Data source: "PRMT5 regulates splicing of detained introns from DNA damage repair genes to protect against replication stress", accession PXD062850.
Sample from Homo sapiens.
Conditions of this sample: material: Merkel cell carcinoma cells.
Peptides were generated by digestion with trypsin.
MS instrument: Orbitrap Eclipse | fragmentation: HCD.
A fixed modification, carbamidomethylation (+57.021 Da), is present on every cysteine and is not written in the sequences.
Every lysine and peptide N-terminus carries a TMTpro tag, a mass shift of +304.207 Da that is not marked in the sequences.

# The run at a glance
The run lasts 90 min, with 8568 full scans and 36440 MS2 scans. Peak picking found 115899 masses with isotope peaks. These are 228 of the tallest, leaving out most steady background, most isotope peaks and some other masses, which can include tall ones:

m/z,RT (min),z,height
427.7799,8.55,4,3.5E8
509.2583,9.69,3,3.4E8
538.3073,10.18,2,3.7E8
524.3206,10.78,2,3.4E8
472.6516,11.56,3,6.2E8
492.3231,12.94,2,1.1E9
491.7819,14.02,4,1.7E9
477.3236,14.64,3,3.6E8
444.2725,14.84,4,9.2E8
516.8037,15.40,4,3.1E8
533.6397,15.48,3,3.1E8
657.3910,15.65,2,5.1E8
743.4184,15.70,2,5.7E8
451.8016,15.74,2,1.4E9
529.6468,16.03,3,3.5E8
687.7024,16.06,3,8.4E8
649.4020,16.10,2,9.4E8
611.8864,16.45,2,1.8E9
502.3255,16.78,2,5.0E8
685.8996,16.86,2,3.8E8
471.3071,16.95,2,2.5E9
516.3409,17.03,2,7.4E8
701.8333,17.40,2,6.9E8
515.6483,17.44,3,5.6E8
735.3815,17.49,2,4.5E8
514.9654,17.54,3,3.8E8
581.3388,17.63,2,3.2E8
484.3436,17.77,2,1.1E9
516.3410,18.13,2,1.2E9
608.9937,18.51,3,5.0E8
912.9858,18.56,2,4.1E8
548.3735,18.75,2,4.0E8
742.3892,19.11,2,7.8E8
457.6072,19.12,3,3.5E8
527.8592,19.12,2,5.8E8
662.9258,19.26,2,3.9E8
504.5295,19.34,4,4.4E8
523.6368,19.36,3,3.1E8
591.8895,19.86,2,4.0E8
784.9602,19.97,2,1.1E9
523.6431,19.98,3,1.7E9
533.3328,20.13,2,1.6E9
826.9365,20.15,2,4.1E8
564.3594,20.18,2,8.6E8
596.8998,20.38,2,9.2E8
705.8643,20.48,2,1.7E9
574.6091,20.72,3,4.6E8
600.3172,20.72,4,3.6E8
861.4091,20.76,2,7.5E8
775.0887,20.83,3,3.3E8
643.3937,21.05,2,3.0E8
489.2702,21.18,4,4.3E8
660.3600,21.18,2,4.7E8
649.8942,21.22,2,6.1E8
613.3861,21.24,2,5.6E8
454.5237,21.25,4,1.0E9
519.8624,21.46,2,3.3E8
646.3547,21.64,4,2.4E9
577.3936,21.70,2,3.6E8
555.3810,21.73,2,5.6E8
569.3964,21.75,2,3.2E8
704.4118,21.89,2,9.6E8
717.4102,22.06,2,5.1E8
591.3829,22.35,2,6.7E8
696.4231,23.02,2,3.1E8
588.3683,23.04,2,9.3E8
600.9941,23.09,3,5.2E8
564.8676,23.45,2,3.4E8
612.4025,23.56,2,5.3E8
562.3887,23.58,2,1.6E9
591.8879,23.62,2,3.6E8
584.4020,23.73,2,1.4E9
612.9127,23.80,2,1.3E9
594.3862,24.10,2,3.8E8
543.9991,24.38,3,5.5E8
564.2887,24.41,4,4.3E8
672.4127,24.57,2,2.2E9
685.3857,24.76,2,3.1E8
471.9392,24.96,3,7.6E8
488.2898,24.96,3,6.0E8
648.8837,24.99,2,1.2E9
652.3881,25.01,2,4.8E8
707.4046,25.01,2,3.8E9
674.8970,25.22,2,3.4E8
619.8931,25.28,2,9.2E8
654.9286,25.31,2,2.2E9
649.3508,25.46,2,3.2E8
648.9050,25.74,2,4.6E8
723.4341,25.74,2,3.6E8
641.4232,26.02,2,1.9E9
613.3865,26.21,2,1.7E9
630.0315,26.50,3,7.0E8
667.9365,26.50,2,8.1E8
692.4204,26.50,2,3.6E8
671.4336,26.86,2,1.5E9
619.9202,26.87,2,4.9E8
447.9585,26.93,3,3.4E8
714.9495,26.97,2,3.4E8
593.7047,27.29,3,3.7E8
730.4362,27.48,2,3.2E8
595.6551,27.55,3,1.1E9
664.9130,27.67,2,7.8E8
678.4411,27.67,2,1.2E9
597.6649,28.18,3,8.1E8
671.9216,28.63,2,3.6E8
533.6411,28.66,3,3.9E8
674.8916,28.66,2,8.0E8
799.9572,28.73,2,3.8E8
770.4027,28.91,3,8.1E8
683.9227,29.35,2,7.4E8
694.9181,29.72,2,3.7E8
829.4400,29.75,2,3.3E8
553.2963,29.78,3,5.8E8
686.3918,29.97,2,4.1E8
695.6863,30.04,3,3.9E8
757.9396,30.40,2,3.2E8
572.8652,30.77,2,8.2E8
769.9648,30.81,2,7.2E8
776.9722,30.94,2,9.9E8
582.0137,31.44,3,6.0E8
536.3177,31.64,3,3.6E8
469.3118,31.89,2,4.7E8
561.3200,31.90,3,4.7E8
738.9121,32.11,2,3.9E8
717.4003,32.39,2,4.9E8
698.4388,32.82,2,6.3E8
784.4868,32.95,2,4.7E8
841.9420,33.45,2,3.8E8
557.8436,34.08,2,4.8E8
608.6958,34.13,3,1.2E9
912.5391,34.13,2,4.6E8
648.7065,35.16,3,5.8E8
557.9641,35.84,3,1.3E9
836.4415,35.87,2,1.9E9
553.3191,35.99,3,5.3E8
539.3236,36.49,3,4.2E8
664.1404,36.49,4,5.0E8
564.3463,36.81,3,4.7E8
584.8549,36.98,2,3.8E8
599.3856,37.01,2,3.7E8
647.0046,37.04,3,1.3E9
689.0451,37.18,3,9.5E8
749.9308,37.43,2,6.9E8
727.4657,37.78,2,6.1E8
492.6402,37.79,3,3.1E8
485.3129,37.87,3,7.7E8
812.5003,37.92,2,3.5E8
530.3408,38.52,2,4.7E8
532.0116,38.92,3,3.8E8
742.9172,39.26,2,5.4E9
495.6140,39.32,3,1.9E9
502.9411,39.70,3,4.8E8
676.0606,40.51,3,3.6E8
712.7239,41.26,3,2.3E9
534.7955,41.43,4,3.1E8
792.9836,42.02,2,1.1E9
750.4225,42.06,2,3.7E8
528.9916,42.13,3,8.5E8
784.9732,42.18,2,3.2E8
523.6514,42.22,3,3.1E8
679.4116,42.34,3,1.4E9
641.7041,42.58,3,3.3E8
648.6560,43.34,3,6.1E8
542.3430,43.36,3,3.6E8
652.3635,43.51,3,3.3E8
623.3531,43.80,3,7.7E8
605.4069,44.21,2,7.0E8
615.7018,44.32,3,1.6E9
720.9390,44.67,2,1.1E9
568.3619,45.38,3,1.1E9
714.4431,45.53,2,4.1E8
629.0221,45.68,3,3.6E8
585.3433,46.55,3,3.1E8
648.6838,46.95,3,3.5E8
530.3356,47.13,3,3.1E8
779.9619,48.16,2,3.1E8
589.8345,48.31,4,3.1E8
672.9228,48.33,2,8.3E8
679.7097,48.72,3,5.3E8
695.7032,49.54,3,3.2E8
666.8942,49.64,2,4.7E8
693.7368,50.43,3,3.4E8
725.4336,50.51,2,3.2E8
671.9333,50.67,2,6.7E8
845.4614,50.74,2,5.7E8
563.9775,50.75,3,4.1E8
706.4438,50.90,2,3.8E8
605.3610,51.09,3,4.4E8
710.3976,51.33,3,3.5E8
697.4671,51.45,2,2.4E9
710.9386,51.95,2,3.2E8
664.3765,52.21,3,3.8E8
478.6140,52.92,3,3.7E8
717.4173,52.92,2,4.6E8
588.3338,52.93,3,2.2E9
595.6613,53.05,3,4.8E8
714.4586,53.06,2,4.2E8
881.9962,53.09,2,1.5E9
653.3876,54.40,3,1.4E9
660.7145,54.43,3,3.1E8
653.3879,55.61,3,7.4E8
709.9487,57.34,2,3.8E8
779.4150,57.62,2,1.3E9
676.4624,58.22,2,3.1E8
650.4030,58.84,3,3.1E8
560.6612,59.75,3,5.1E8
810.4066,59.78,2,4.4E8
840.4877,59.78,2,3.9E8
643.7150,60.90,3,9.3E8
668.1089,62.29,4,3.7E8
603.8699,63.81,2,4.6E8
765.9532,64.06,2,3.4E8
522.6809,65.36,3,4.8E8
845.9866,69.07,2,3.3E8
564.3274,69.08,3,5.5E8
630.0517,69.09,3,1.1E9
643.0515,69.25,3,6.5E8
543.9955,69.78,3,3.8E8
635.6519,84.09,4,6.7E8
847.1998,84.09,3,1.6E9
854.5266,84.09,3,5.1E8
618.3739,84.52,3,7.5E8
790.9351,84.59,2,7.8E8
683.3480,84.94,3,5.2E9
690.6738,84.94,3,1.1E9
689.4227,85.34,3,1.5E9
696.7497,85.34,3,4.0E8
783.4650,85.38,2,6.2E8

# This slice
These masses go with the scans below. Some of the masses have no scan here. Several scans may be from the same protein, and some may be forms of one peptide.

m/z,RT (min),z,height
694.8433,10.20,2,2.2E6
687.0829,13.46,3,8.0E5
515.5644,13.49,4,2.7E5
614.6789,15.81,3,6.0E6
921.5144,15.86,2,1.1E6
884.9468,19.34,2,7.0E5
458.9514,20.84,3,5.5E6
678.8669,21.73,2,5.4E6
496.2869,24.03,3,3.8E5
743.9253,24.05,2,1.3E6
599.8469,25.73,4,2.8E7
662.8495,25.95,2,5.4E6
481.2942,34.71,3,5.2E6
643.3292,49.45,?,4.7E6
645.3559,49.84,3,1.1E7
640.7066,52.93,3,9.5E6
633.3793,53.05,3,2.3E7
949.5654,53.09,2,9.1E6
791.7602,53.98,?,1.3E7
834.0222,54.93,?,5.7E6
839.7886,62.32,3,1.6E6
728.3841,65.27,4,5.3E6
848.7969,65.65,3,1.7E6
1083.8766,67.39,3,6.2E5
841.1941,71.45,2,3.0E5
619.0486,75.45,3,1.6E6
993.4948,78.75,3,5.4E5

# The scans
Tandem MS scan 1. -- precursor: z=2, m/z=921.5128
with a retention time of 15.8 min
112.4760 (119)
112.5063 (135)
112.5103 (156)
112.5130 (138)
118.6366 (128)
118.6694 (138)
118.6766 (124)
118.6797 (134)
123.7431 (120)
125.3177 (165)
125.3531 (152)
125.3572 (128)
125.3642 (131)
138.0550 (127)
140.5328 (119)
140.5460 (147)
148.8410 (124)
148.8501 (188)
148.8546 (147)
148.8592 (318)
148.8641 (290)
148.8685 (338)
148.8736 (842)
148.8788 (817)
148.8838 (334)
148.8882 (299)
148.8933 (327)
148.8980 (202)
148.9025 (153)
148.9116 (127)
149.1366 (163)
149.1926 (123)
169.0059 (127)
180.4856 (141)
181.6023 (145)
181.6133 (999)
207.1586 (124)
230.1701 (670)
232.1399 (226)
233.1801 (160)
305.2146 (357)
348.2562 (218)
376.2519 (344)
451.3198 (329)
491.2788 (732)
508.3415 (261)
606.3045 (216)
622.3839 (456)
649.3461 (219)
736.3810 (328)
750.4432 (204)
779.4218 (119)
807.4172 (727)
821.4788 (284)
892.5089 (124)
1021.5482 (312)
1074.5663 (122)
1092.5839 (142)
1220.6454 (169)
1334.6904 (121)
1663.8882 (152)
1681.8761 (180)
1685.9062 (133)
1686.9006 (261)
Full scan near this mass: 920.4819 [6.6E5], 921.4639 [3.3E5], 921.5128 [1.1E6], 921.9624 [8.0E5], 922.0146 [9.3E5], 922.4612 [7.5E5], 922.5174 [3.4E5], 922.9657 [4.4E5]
Ions assigned:
  491.28 b2
  807.42 b6
  622.38 y3
  305.21 whole tag
  376.25 b1
  451.32 y1
  736.38 b5
  1021.55 b8
  821.48 y5
  508.34 y2
  649.35 b4
  348.26 a1
  750.44 y4
  1220.65 b10
  1092.58 b9
  1074.57 b9-H2O
  1334.69 b11
  779.42 a6
Assignment: AN(+0.98)GTSALTAQNGK
Estimated confidence: confident, 99%
Alternative assignments: none

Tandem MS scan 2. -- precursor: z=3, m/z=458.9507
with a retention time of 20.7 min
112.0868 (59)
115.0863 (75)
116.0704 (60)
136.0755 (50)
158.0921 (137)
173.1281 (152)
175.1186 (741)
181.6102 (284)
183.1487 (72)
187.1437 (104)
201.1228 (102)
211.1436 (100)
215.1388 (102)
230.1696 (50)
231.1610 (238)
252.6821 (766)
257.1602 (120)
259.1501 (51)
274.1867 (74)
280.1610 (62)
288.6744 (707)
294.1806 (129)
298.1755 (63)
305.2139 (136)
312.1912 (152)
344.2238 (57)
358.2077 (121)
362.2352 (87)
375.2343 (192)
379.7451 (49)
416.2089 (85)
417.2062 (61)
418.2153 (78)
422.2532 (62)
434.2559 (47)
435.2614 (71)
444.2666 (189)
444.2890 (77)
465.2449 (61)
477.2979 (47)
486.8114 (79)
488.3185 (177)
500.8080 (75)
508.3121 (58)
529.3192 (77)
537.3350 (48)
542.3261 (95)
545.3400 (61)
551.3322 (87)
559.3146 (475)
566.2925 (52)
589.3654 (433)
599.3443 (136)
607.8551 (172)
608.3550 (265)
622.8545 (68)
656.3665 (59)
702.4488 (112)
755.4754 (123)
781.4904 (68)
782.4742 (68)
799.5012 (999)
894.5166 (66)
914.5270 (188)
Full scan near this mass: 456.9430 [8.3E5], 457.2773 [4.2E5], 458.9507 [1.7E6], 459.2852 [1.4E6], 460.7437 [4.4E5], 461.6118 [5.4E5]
Ions assigned:
  799.50 y7
  175.12 y1
  288.67 b2^2
  559.31 b2-NH3
  589.37 y5
  231.16 b1^2
  375.23 y3
  444.27 b5^2
  914.53 y8
  488.32 y4
  312.19 internal PLT
  173.13 internal TV-CO
  158.09 y1-NH3
  305.21 whole tag
  294.18 internal PLT-H2O
  358.21 y3-NH3
  257.16 y2-NH3
  702.45 y6
  187.14 internal LT-CO
  215.14 internal LT
  201.12 internal TV
  211.14 internal PL
  542.33 b7-H2O^2
  551.33 b7^2
  500.81 b6^2
  274.19 y2
  183.15 internal PL-CO
  435.26 b5-H2O^2
  781.49 y7-H2O
  782.47 y7-NH3
  280.16 b2-NH3^2
  112.09 imm(R-NH3)
  656.37 b3-NH3
Assignment: RDPLTITVR
Estimated confidence: confident, 99%
Alternative assignments: none

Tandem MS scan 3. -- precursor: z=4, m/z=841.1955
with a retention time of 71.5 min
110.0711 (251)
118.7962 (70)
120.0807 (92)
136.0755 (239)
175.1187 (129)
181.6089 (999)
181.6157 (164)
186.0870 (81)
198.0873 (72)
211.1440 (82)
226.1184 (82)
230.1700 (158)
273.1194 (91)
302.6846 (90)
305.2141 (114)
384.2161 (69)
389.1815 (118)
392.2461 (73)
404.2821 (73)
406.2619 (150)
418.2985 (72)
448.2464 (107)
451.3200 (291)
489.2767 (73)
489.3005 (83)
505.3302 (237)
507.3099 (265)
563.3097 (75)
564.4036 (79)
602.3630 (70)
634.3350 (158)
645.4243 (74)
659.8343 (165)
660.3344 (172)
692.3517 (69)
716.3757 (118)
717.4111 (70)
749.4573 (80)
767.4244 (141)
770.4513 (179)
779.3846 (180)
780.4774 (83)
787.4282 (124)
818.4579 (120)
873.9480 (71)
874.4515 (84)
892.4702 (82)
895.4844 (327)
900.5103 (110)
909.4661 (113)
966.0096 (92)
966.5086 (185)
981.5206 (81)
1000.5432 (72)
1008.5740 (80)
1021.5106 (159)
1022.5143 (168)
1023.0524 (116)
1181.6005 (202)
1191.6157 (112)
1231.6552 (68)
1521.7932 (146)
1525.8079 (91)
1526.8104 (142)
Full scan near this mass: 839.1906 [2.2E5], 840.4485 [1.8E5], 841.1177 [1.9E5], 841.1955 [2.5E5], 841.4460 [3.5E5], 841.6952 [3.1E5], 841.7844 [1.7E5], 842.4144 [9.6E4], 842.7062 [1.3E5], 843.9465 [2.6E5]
Ions assigned:
  451.32 y1
  110.07 imm(H)
  136.08 imm(Y)
  505.33 b2
  1181.60 b8
  966.51 y15^2 isotope
  660.33 b9^2 isotope
  659.83 b9^2
  1526.81 b11-H2O
  818.46 b5
  716.38 b10^2
  305.21 whole tag
  909.47 y14^2
  966.01 y15^2
  874.45 y13^2 isotope
  780.48 y4
  981.52 b6
  186.09 internal AGG
  564.40 y2
  392.25 b1
  873.95 y13^2
  717.41 b4
Assignment: SIPDTYAEHLIAGGLMTQEEVSEIK with a sodium ion in place of a proton (+21.982 Da); the site is not settled
Estimated confidence: fairly confident, 90%
Alternative assignments: none

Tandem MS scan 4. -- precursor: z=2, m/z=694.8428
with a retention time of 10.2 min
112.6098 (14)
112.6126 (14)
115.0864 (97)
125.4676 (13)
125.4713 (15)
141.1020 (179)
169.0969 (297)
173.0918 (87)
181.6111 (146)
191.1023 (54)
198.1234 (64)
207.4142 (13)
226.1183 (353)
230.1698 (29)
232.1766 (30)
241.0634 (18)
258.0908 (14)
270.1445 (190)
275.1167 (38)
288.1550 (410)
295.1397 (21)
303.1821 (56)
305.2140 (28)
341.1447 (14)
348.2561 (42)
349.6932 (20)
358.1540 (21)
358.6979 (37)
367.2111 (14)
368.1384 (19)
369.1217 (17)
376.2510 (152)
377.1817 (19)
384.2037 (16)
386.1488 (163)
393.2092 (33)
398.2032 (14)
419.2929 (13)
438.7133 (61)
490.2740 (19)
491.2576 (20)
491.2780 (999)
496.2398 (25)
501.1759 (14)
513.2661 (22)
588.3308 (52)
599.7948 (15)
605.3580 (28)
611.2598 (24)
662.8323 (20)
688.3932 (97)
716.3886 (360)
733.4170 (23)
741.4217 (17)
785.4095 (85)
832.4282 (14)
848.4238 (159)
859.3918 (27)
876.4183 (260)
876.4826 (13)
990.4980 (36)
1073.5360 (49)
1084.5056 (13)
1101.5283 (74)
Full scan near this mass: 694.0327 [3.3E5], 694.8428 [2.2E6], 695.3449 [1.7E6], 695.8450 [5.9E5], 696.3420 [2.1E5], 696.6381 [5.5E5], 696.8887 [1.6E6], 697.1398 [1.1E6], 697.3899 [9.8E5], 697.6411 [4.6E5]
Ions assigned:
  491.28 b2
  288.16 y3
  716.39 b4
  226.12 internal PQ
  169.10 internal PA
  876.42 b5
  270.14 y3-H2O
  141.10 internal PA-CO
  386.15 internal PQC
  848.42 a5
  376.25 b1
  688.39 a4
  173.09 y2-H2O
  1101.53 b7
  198.12 internal PQ-CO
  191.10 y2
  588.33 b3
  1073.54 a7
  348.26 a1
  305.21 whole tag
  859.39 b5-NH3
  496.24 y5-NH3
  611.26 internal PQCPQ
  513.27 y5
  341.14 internal DPQ
  501.18 internal DPQC
  258.09 internal CP
  398.20 y4-H2O
  1084.51 b7-NH3
Assignment: ADPQCPQPAT
Estimated confidence: confident, 99%
Alternative assignments: none

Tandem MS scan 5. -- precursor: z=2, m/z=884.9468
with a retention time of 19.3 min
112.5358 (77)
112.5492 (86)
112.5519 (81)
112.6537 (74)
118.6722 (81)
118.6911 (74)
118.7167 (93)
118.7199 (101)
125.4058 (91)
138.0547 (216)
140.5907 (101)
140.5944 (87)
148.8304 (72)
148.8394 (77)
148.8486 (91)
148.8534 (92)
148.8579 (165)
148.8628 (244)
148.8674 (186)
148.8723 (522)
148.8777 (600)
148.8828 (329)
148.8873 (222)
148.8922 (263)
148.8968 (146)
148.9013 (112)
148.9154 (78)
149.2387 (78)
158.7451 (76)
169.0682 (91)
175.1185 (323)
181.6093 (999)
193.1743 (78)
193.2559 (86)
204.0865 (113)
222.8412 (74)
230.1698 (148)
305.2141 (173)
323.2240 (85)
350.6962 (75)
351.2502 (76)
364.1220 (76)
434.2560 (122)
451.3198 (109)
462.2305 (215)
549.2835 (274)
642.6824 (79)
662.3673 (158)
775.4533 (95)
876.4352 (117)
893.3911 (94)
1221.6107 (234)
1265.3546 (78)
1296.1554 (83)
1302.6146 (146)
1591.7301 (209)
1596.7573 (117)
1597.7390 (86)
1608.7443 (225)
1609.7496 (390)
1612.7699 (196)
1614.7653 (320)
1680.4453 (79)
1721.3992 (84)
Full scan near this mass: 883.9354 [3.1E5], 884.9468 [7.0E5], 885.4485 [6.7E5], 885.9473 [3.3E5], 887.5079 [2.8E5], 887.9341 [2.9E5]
Ions assigned:
  175.12 y1
  549.28 b2
  462.23 y4
  305.21 whole tag
  662.37 b3
  434.26 b1
  876.44 parent-NH3^2
  775.45 b4
  893.39 y8
Assignment: EDILTNSTEASER
Estimated confidence: fairly confident, 85%
Alternative assignments: something unlisted [doubtful, 15%]

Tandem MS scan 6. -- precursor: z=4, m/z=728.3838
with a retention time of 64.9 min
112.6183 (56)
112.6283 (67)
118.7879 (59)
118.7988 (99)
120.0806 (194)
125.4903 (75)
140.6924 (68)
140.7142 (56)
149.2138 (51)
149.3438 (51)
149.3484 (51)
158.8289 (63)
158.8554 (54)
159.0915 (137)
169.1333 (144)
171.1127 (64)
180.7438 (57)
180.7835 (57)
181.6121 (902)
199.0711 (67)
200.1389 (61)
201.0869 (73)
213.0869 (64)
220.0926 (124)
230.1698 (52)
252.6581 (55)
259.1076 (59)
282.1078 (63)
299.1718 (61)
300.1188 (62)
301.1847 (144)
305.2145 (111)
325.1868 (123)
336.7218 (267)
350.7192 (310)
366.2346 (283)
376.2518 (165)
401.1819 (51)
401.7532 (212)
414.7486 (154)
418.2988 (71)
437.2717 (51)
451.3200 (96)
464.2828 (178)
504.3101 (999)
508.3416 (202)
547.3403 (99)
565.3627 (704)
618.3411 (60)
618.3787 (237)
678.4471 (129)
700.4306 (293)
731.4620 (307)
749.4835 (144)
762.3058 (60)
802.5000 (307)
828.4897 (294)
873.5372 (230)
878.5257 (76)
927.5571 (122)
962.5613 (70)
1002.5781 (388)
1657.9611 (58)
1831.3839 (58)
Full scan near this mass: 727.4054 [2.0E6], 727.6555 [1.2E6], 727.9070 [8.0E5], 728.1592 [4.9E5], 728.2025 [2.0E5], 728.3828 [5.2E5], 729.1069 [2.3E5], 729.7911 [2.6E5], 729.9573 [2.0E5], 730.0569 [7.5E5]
Ions assigned:
  504.31 b2
  565.36 y3
  828.49 b5
  700.43 b4
  508.34 y2
  120.08 imm(F)
  376.25 b1
  749.48 y5
  159.09 imm(W)
  678.45 y4
  325.19 internal QPV
  927.56 b6
  305.21 whole tag
  451.32 y1
  878.53 y6
  282.11 internal PDS-H2O
  300.12 internal PDS
  299.17 internal QVA
  762.31 internal PDSFWE
Assignment: AQPVQVAEGSEPDSFWEALGGK
Estimated confidence: confident, 99%
Alternative assignments: none

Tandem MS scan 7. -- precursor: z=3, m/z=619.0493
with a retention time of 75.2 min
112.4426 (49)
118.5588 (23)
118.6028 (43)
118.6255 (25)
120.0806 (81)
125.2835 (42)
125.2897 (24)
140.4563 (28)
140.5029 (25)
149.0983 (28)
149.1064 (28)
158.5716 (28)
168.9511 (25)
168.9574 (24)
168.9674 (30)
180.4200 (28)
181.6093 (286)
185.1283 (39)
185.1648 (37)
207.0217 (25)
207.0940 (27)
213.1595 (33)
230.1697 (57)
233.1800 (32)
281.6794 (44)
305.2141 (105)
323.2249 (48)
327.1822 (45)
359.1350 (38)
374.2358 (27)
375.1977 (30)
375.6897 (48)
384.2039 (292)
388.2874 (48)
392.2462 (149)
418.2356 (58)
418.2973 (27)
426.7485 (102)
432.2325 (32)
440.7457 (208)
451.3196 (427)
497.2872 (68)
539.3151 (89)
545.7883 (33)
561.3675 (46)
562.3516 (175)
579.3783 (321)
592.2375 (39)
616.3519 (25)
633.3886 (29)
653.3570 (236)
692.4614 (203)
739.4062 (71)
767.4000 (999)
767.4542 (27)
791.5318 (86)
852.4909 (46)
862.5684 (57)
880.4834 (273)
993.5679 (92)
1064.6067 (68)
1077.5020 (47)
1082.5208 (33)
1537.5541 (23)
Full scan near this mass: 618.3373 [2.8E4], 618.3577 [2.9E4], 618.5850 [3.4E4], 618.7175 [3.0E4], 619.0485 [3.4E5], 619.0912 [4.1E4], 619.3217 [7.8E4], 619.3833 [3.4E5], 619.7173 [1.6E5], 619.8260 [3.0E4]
Ions assigned:
  767.40 b4
  451.32 y1
  579.38 y2
  880.48 b5
  653.36 b3
  692.46 y3
  562.35 y2-NH3
  392.25 b1
  305.21 whole tag
  993.57 b6
  539.32 b2
  791.53 y4
  120.08 imm(F)
  739.41 a4
  1064.61 b7
  862.57 y5
  561.37 y2-H2O
  852.49 a5
  281.68 y2-NH3^2
  185.13 internal LA
  185.16 internal VL-CO
  213.16 internal VL
Assignment: SFNNILAVLQK
Estimated confidence: confident, 99%
Alternative assignments: none

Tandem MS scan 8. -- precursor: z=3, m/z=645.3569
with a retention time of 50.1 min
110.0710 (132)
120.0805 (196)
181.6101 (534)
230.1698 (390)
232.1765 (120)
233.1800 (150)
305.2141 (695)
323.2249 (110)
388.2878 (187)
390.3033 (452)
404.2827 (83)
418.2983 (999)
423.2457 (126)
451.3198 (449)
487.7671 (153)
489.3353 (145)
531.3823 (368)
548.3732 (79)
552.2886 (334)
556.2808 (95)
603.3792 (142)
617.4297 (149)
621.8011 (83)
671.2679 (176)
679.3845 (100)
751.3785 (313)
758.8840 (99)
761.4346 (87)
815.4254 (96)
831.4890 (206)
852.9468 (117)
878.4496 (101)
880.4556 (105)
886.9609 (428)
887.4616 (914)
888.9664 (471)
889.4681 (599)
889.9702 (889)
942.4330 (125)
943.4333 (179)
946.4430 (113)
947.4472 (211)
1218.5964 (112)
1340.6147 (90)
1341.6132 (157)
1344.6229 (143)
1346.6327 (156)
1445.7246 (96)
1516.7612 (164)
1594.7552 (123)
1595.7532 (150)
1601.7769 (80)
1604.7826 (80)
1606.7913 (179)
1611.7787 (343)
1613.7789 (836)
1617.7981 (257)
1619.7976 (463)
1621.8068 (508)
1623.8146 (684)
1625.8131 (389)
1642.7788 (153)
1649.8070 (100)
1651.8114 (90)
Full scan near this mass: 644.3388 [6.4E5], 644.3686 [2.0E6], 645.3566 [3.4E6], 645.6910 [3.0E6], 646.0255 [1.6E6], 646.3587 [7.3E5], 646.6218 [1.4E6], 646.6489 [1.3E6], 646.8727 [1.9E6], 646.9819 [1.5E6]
Ions assigned:
  418.30 b1
  305.21 whole tag
  390.30 a1
  451.32 y1
  552.29 y6^2
  831.49 b5
  1516.76 y10
  487.77 y5^2
  489.34 b2
  603.38 b3
  1218.60 y7
  758.88 y10^2
  1445.72 y9
Assignment: LANIDEEMLQK and a sodium ion in place of a proton (+21.982 Da), position not fixed by the fragments
Estimated confidence: fairly confident, 90%
Alternative assignments: none

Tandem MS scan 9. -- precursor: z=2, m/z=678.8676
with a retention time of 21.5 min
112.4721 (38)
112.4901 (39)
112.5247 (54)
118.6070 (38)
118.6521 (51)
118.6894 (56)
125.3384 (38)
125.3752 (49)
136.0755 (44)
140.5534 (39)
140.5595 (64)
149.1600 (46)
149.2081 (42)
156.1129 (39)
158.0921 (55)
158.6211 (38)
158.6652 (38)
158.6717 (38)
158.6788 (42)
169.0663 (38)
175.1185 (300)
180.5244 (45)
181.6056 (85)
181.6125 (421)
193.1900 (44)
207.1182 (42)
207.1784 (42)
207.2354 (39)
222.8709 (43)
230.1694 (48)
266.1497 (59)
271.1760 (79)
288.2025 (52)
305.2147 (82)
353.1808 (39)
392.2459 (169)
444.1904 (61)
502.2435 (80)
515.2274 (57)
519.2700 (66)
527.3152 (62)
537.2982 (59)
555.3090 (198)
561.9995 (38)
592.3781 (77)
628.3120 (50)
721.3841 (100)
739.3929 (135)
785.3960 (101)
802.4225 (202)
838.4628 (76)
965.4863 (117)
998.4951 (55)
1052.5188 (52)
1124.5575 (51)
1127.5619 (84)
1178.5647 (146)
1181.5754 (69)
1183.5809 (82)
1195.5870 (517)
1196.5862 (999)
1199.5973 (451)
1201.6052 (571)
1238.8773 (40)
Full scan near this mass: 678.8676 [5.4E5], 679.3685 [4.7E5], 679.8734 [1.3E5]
Ions assigned:
  175.12 y1
  802.42 y7
  555.31 b2
  392.25 b1
  739.39 b4
  965.49 y8
  785.40 y7-NH3
  721.38 b4-H2O
  305.21 whole tag
  502.24 y4-NH3
  271.18 y2-NH3
  838.46 b5
  519.27 y4
  527.32 a2
  444.19 internal PSVC
  537.30 b2-H2O
  515.23 internal PSVCA
  998.50 b6
  158.09 y1-NH3
  288.20 y2
  628.31 internal PSVCAL
  136.08 imm(Y)
Assignment: SYPSVCALR
Estimated confidence: confident, 99%
Alternative assignments: none

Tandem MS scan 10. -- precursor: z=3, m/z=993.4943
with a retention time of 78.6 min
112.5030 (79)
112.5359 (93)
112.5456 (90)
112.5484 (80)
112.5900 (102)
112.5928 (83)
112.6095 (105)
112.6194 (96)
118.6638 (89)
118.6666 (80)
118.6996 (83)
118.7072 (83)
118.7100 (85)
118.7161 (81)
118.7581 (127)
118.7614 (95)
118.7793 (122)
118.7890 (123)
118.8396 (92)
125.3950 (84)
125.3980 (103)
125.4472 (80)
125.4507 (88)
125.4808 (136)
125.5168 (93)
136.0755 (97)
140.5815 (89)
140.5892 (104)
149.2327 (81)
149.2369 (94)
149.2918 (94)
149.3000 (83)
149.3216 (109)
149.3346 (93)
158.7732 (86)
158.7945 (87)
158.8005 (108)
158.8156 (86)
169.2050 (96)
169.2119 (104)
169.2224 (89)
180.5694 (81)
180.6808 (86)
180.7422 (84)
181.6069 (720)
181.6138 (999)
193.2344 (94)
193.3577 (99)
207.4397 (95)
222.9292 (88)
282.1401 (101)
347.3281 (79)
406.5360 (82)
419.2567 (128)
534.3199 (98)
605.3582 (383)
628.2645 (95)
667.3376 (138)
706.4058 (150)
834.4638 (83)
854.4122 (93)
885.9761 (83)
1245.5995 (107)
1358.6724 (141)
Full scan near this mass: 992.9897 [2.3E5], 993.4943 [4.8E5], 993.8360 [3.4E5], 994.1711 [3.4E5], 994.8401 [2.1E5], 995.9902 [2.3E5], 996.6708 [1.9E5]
Ions assigned:
  605.36 b4
  706.41 b5
  1358.67 y10
  1245.60 y9
  534.32 b3
  136.08 imm(Y)
  854.41 y6
  834.46 b6
Assignment: ATGATQQDANASSLLDIYSFW(+31.99)LNR
Estimated confidence: doubtful, 35%
Alternative assignments: something unlisted [leaning, 65%]

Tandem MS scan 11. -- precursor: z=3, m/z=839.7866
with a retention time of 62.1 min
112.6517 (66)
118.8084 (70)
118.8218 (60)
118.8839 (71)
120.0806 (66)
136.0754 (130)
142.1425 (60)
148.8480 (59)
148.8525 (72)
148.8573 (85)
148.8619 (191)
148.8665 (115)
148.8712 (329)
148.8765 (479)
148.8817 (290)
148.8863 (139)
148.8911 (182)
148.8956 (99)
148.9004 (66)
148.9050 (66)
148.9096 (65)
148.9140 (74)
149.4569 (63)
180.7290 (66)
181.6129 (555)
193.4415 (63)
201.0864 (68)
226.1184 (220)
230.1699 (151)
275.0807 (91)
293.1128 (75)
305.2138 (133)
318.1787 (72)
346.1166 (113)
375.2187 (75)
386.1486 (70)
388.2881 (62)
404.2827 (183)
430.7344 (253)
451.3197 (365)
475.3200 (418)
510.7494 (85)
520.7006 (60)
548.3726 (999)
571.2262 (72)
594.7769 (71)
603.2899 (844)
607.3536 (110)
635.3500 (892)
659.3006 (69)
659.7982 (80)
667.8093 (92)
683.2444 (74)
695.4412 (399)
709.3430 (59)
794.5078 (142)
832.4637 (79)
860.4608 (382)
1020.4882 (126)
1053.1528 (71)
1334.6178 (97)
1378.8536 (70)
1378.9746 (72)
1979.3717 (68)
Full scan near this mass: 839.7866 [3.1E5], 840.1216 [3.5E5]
Ions assigned:
  548.37 y2
  635.35 b3
  475.32 b2
  695.44 y3
  860.46 b5
  451.32 y1
  404.28 b1
  794.51 y4
  305.21 whole tag
  136.08 imm(Y)
  1020.49 b6
  346.12 internal CNA
  607.35 a3
  1334.62 b9
  832.46 a5
  571.23 internal PQCNA
  386.15 internal CPQ
  120.08 imm(F)
Assignment: VACPQCNAEYLIVFPK
Estimated confidence: confident, 99%
Alternative assignments: none

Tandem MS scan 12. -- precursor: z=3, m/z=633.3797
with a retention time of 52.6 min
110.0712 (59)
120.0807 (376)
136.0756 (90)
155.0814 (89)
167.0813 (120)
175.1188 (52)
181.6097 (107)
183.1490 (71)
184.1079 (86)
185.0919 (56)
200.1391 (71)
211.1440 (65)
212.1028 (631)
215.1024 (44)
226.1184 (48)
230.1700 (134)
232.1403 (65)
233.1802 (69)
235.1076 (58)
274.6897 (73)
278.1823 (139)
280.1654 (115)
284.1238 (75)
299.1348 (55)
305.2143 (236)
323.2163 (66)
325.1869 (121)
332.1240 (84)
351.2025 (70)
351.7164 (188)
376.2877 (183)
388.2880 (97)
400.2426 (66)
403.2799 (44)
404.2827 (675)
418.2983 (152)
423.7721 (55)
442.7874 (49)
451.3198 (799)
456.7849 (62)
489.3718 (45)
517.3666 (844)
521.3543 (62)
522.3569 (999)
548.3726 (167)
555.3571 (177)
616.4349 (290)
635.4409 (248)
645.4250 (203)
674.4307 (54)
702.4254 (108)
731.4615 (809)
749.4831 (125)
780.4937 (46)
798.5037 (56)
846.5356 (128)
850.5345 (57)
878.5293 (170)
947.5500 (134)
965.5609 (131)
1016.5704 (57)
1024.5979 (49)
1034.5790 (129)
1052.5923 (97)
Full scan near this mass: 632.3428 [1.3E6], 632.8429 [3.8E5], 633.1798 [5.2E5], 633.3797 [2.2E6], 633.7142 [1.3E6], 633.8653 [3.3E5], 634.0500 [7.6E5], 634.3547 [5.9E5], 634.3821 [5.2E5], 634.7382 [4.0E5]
Ions assigned:
  522.36 y2
  517.37 b2
  731.46 b4
  451.32 y1
  404.28 b1
  212.10 internal PN
  120.08 imm(F)
  616.43 b3
  635.44 y3
  305.21 whole tag
  376.29 a1
  878.53 b5
  947.55 b6-H2O
  965.56 b6
  1034.58 b7-H2O
  846.54 y5
  749.48 y4
  325.19 internal PNI
  167.08 internal SP-H2O
  1052.59 b7
  184.11 internal PN-CO
  235.11 internal FS
  850.53 a5
  185.09 internal SP
  299.13 internal SPN
  423.77 y5^2
  1024.60 a7
  489.37 a2
  215.10 internal VD
Assignment: VIVDFSSPNIAK
Estimated confidence: confident, 99%
Alternative assignments: none

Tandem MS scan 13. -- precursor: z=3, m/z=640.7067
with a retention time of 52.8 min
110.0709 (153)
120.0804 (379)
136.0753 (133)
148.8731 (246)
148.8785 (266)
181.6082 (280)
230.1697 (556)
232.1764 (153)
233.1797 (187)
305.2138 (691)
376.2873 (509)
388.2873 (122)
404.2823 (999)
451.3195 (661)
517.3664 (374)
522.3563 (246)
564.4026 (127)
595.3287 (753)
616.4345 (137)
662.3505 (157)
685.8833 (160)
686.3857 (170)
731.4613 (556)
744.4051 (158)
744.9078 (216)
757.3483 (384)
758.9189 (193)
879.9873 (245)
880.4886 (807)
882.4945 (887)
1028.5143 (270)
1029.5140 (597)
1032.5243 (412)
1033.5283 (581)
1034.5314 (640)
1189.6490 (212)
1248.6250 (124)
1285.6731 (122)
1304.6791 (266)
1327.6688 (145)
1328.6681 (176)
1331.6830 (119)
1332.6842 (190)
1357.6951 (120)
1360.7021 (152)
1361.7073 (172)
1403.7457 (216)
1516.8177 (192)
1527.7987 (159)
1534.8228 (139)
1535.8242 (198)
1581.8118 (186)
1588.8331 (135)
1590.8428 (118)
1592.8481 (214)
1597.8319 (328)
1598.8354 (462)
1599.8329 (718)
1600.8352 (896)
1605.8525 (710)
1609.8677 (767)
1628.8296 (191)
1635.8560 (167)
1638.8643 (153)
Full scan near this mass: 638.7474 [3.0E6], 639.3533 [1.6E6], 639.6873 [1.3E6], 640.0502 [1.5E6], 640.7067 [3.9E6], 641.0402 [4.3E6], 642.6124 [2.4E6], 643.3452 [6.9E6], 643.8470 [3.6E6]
Ions assigned: none
Assignment: no peptide assigned

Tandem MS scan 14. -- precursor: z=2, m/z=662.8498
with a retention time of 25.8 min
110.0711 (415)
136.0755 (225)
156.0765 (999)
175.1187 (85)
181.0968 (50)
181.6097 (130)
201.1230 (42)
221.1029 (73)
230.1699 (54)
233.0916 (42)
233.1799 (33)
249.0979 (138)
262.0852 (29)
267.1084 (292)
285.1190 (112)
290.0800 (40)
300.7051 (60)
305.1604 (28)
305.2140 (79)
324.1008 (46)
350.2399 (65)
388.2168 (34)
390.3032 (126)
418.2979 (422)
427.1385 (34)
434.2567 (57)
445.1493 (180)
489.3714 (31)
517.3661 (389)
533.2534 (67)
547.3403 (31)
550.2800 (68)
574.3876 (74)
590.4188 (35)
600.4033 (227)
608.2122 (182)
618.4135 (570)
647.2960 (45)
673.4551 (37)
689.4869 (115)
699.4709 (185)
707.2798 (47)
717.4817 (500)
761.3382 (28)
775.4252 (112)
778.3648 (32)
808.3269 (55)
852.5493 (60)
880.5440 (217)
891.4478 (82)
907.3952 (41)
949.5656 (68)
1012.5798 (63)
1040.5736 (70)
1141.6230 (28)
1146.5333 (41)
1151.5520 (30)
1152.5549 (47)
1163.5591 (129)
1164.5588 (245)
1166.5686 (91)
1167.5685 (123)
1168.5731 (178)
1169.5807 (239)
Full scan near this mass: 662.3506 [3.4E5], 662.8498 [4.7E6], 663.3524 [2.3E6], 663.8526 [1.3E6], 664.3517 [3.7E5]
Ions assigned:
  156.08 y1
  618.41 b3
  717.48 b4
  418.30 b1
  110.07 imm(H)
  517.37 b2
  267.11 y2-H2O
  600.40 b3-H2O
  136.08 imm(Y)
  880.54 b5
  699.47 b4-H2O
  608.21 y4
  445.15 y3
  390.30 a1
  689.49 a4
  285.12 y2
  305.21 whole tag
  1040.57 b6
  1012.58 a6
  852.55 a5
  808.33 y6
  707.28 y5
  324.10 internal YC
  201.12 internal VT
  907.40 y7
  290.08 internal CE
  590.42 a3
  427.14 y3-H2O
  489.37 a2
  262.09 internal CE-CO
Assignment: LVTVYCEH
Estimated confidence: confident, 99%
Alternative assignments: none

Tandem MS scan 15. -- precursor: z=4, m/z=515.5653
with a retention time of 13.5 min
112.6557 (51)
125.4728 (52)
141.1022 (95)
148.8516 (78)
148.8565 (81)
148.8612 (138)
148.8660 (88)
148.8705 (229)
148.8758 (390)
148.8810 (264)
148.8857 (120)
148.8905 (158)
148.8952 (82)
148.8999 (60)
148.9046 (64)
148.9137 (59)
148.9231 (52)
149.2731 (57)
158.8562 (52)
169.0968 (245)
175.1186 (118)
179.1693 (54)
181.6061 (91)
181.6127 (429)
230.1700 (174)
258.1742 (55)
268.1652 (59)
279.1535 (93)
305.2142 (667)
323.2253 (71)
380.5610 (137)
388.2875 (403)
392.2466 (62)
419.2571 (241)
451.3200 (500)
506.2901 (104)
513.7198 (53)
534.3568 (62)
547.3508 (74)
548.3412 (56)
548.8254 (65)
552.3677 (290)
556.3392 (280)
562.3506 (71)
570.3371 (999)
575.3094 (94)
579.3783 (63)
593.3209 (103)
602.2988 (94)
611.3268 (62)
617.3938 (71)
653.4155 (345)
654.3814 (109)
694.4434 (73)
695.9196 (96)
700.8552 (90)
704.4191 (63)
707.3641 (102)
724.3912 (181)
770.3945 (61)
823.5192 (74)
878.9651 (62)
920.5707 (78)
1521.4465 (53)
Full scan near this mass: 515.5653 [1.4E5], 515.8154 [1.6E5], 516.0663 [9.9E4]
Ions assigned:
  570.34 b5^2
  305.21 whole tag
  451.32 y1
  653.42 y3
  552.37 y2
  419.26 b1
  654.38 b7^2
  506.29 b2
  593.32 b3
  707.36 b4
  575.31 b3-H2O
  920.57 y6
  823.52 y5
  534.36 y2-H2O
  268.17 internal PAV
Assignment: NSSNKPAVTTK
Estimated confidence: confident, 99%
Alternative assignments: none

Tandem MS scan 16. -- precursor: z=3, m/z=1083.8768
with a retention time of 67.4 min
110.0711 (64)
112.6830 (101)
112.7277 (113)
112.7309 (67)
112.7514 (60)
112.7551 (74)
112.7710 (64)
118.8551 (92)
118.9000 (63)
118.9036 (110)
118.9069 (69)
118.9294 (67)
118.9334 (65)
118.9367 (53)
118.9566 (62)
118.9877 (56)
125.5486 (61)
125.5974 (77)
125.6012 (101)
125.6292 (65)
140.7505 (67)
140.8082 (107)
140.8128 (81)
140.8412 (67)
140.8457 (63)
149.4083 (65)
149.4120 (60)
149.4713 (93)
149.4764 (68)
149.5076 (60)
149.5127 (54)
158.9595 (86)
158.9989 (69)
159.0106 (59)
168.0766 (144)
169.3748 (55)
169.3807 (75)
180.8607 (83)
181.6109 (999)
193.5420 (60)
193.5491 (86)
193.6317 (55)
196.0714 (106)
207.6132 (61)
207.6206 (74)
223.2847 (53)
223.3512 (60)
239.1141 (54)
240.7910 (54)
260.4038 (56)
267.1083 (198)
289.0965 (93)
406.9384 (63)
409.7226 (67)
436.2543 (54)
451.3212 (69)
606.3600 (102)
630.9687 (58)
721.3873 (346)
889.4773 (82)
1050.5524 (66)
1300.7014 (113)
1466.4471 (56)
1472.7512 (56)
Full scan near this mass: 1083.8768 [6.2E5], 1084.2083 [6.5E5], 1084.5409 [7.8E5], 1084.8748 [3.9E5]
Ions assigned:
  721.39 b4
  1300.70 y10
  606.36 b3
  889.48 b6
  1050.55 y8
  110.07 imm(H)
  1472.75 y12
  436.25 b1
Assignment: MGLDPACQVDIICGDHLLEQYQTLR
Estimated confidence: fairly confident, 90%
Alternative assignments: none

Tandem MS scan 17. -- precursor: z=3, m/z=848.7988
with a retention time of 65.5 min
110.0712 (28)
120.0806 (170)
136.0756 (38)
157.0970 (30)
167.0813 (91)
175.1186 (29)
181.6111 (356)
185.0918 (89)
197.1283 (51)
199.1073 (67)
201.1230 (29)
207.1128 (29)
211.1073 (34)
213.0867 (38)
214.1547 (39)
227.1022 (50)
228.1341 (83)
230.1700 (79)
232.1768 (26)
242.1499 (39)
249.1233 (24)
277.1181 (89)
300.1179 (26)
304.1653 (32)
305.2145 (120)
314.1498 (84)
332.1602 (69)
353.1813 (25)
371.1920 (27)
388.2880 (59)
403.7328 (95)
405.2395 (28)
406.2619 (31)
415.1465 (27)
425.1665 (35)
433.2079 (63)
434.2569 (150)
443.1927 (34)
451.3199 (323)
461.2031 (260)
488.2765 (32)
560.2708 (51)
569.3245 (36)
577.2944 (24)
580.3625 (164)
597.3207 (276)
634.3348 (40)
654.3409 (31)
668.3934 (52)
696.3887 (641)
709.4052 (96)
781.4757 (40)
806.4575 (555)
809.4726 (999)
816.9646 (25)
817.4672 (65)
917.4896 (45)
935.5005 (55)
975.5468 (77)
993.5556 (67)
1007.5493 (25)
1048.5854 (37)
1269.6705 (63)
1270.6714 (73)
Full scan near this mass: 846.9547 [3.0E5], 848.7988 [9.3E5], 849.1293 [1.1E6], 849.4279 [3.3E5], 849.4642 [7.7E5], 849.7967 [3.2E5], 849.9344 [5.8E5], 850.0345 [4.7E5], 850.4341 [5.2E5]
Ions assigned:
  809.47 b4
  696.39 b3
  806.46 y4
  451.32 y1
  597.32 b2
  461.20 internal PSFE
  120.08 imm(F)
  580.36 y2
  434.26 b1
  305.21 whole tag
  709.41 y3
  403.73 y4^2
  167.08 internal PS-H2O
  185.09 internal PS
  277.12 internal FE
  314.15 internal PSF-H2O
  228.13 internal VQ
  975.55 b6-H2O
  1270.67 b8 isotope
  332.16 internal PSF
  993.56 b6
  199.11 internal EP-CO
  1269.67 b8
  935.50 y5
  668.39 a3
  560.27 internal PSFEV
  227.10 internal EP
  917.49 y5-H2O
  781.48 a4
  242.15 internal QL
  214.15 internal QL-CO
  136.08 imm(Y)
  1048.59 y6
  569.32 a2
  406.26 a1
  157.10 internal PS-CO
  371.19 internal QLE
  353.18 internal QLE-H2O
  249.12 internal FE-CO
Assignment: EYVLPSFEVQLEPEEK
Estimated confidence: confident, 99%
Alternative assignments: none

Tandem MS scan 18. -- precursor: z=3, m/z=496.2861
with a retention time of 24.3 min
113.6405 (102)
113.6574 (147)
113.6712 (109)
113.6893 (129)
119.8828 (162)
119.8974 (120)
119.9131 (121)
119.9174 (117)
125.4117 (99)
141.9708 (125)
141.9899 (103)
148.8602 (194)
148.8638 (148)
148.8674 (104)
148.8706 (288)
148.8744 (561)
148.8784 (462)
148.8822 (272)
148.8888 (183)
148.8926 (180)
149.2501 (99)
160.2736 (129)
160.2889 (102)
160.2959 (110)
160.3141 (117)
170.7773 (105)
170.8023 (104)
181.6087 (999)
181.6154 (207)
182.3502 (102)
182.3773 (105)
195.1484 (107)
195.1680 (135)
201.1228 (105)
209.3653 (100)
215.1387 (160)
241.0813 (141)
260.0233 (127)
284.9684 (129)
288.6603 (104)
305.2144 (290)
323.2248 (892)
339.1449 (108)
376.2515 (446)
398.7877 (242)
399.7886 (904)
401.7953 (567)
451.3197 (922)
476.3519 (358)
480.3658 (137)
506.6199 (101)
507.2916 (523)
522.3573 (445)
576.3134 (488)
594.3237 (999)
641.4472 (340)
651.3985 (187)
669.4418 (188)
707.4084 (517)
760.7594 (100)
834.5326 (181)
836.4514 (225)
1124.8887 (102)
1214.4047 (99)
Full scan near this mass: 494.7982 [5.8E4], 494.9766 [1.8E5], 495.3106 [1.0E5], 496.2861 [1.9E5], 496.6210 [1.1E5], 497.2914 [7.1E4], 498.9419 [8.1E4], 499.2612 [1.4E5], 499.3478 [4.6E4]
Ions assigned:
  594.32 b3
  451.32 y1
  507.29 b2
  707.41 b4
  576.31 b3-H2O
  376.25 b1
  522.36 y2
  305.21 whole tag
  836.45 b5
  651.40 y3
Assignment: AMSLEEAK
Estimated confidence: confident, 99%
Alternative assignments: none

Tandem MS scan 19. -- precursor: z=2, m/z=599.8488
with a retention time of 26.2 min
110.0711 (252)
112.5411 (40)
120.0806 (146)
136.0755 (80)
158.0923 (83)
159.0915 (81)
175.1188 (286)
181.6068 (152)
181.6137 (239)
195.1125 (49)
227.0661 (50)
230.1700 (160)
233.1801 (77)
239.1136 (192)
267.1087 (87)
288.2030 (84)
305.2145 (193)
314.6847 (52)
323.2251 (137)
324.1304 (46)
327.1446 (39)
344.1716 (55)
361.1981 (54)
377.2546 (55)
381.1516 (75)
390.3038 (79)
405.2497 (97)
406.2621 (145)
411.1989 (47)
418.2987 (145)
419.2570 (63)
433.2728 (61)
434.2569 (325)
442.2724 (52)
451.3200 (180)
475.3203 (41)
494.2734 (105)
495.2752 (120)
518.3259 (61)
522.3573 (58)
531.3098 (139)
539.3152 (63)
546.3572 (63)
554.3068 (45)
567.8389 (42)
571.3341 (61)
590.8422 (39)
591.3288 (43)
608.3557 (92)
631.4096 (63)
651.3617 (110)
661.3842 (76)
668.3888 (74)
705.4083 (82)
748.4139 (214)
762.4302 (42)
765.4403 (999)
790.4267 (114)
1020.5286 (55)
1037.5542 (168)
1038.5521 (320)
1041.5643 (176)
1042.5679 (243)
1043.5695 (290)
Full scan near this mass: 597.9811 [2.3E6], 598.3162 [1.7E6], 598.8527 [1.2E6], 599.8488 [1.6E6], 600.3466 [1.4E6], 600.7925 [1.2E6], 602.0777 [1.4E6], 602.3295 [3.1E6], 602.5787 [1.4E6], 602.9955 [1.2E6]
Ions assigned:
  765.44 y6
  434.26 b1
  175.12 y1
  748.41 y6-NH3
  305.21 whole tag
  406.26 a1
  531.31 b2
  651.36 y5-NH3
  494.27 internal PPIW
  405.25 internal PPPI
  158.09 y1-NH3
  159.09 imm(W)
  668.39 y5
  571.33 y4
  344.17 y2-NH3
  361.20 y2
  554.31 y4-NH3
  591.33 internal PPPIW
  590.84 parent-H2O^2
Assignment: EPPPIWR
Estimated confidence: leaning, 75%
Alternative assignments: something unlisted [doubtful, 25%]

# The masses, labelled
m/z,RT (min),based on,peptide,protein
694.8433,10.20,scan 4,ADPQCPQPAT,"C3 of Bos taurus, a contaminant"
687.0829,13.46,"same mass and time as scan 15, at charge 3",NSSNKPAVTTK,NOLC1
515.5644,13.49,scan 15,NSSNKPAVTTK,NOLC1
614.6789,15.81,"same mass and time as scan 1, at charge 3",AN(+0.98)GTSALTAQNGK,NOLC1
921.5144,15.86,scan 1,AN(+0.98)GTSALTAQNGK,NOLC1
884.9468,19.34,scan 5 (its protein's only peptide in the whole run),EDILTNSTEASER,ETAA1 (rests on one peptide)
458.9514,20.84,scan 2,RDPLTITVR,"C3 of Bos taurus, a contaminant"
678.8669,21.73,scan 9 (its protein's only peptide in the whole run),SYPSVCALR,IGFBPL1 (rests on one peptide)
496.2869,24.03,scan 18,AMSLEEAK,UTP14A (or a close relative)
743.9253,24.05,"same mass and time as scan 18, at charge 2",AMSLEEAK,UTP14A (or a close relative)
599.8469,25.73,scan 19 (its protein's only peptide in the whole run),EPPPIWR (uncertain),"PRR12, if the peptide is right (rests on one peptide)"
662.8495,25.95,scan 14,LVTVYCEH,DHTKD1
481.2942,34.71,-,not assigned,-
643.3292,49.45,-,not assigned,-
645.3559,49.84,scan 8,LANIDEEMLQK with a sodium ion in place of a proton (+21.982 Da); the site is not settled,RARS1
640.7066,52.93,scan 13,not assigned,-
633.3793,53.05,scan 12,VIVDFSSPNIAK,RARS1
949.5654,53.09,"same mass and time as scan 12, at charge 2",VIVDFSSPNIAK,RARS1
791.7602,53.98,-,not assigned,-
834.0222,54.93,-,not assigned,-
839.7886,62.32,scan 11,VACPQCNAEYLIVFPK,MARCHF5
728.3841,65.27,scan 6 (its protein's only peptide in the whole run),AQPVQVAEGSEPDSFWEALGGK,"GSN of Bos taurus, a contaminant (rests on one peptide)"
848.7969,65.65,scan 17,EYVLPSFEVQLEPEEK,"C3 of Bos taurus, a contaminant"
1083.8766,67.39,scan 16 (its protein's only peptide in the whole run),MGLDPACQVDIICGDHLLEQYQTLR,PCGF6 (rests on one peptide)
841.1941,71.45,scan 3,"SIPDTYAEHLIAGGLMTQEEVSEIK, carrying a sodium ion in place of a proton (+21.982 Da) at an undetermined site",DHTKD1
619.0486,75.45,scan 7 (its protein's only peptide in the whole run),SFNNILAVLQK,ATAD2B (rests on one peptide)
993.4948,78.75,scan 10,ATGATQQDANASSLLDIYSFW(+31.99)LNR (only a guess),"a variant or close relative of NOLC1, if the peptide is right"

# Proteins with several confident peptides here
- Scans 1 and 15: 2 peptides of Nucleolar and coiled-body phosphoprotein 1 (NOLC1, Q14978). These scans cover residues 386-396 and 546-558 of its 699 residues. Scan 10 may belong here too.
- Scans 2, 4 and 17: 3 peptides of Complement C3 (C3, Q2UVX4, Bos taurus), a common contaminant. These scans cover residues 225-240, 415-423 and 656-665 of its 1661 residues.
- Scans 3 and 14: 2 peptides of 2-oxoadipate dehydrogenase complex component E1 (DHTKD1, Q96HY7). These scans cover residues 59-66 and 457-481 of its 919 residues.
- Scans 8 and 12: 2 peptides of Arginine--tRNA ligase, cytoplasmic (RARS1, P54136). These scans cover residues 194-205 and 547-557 of its 660 residues.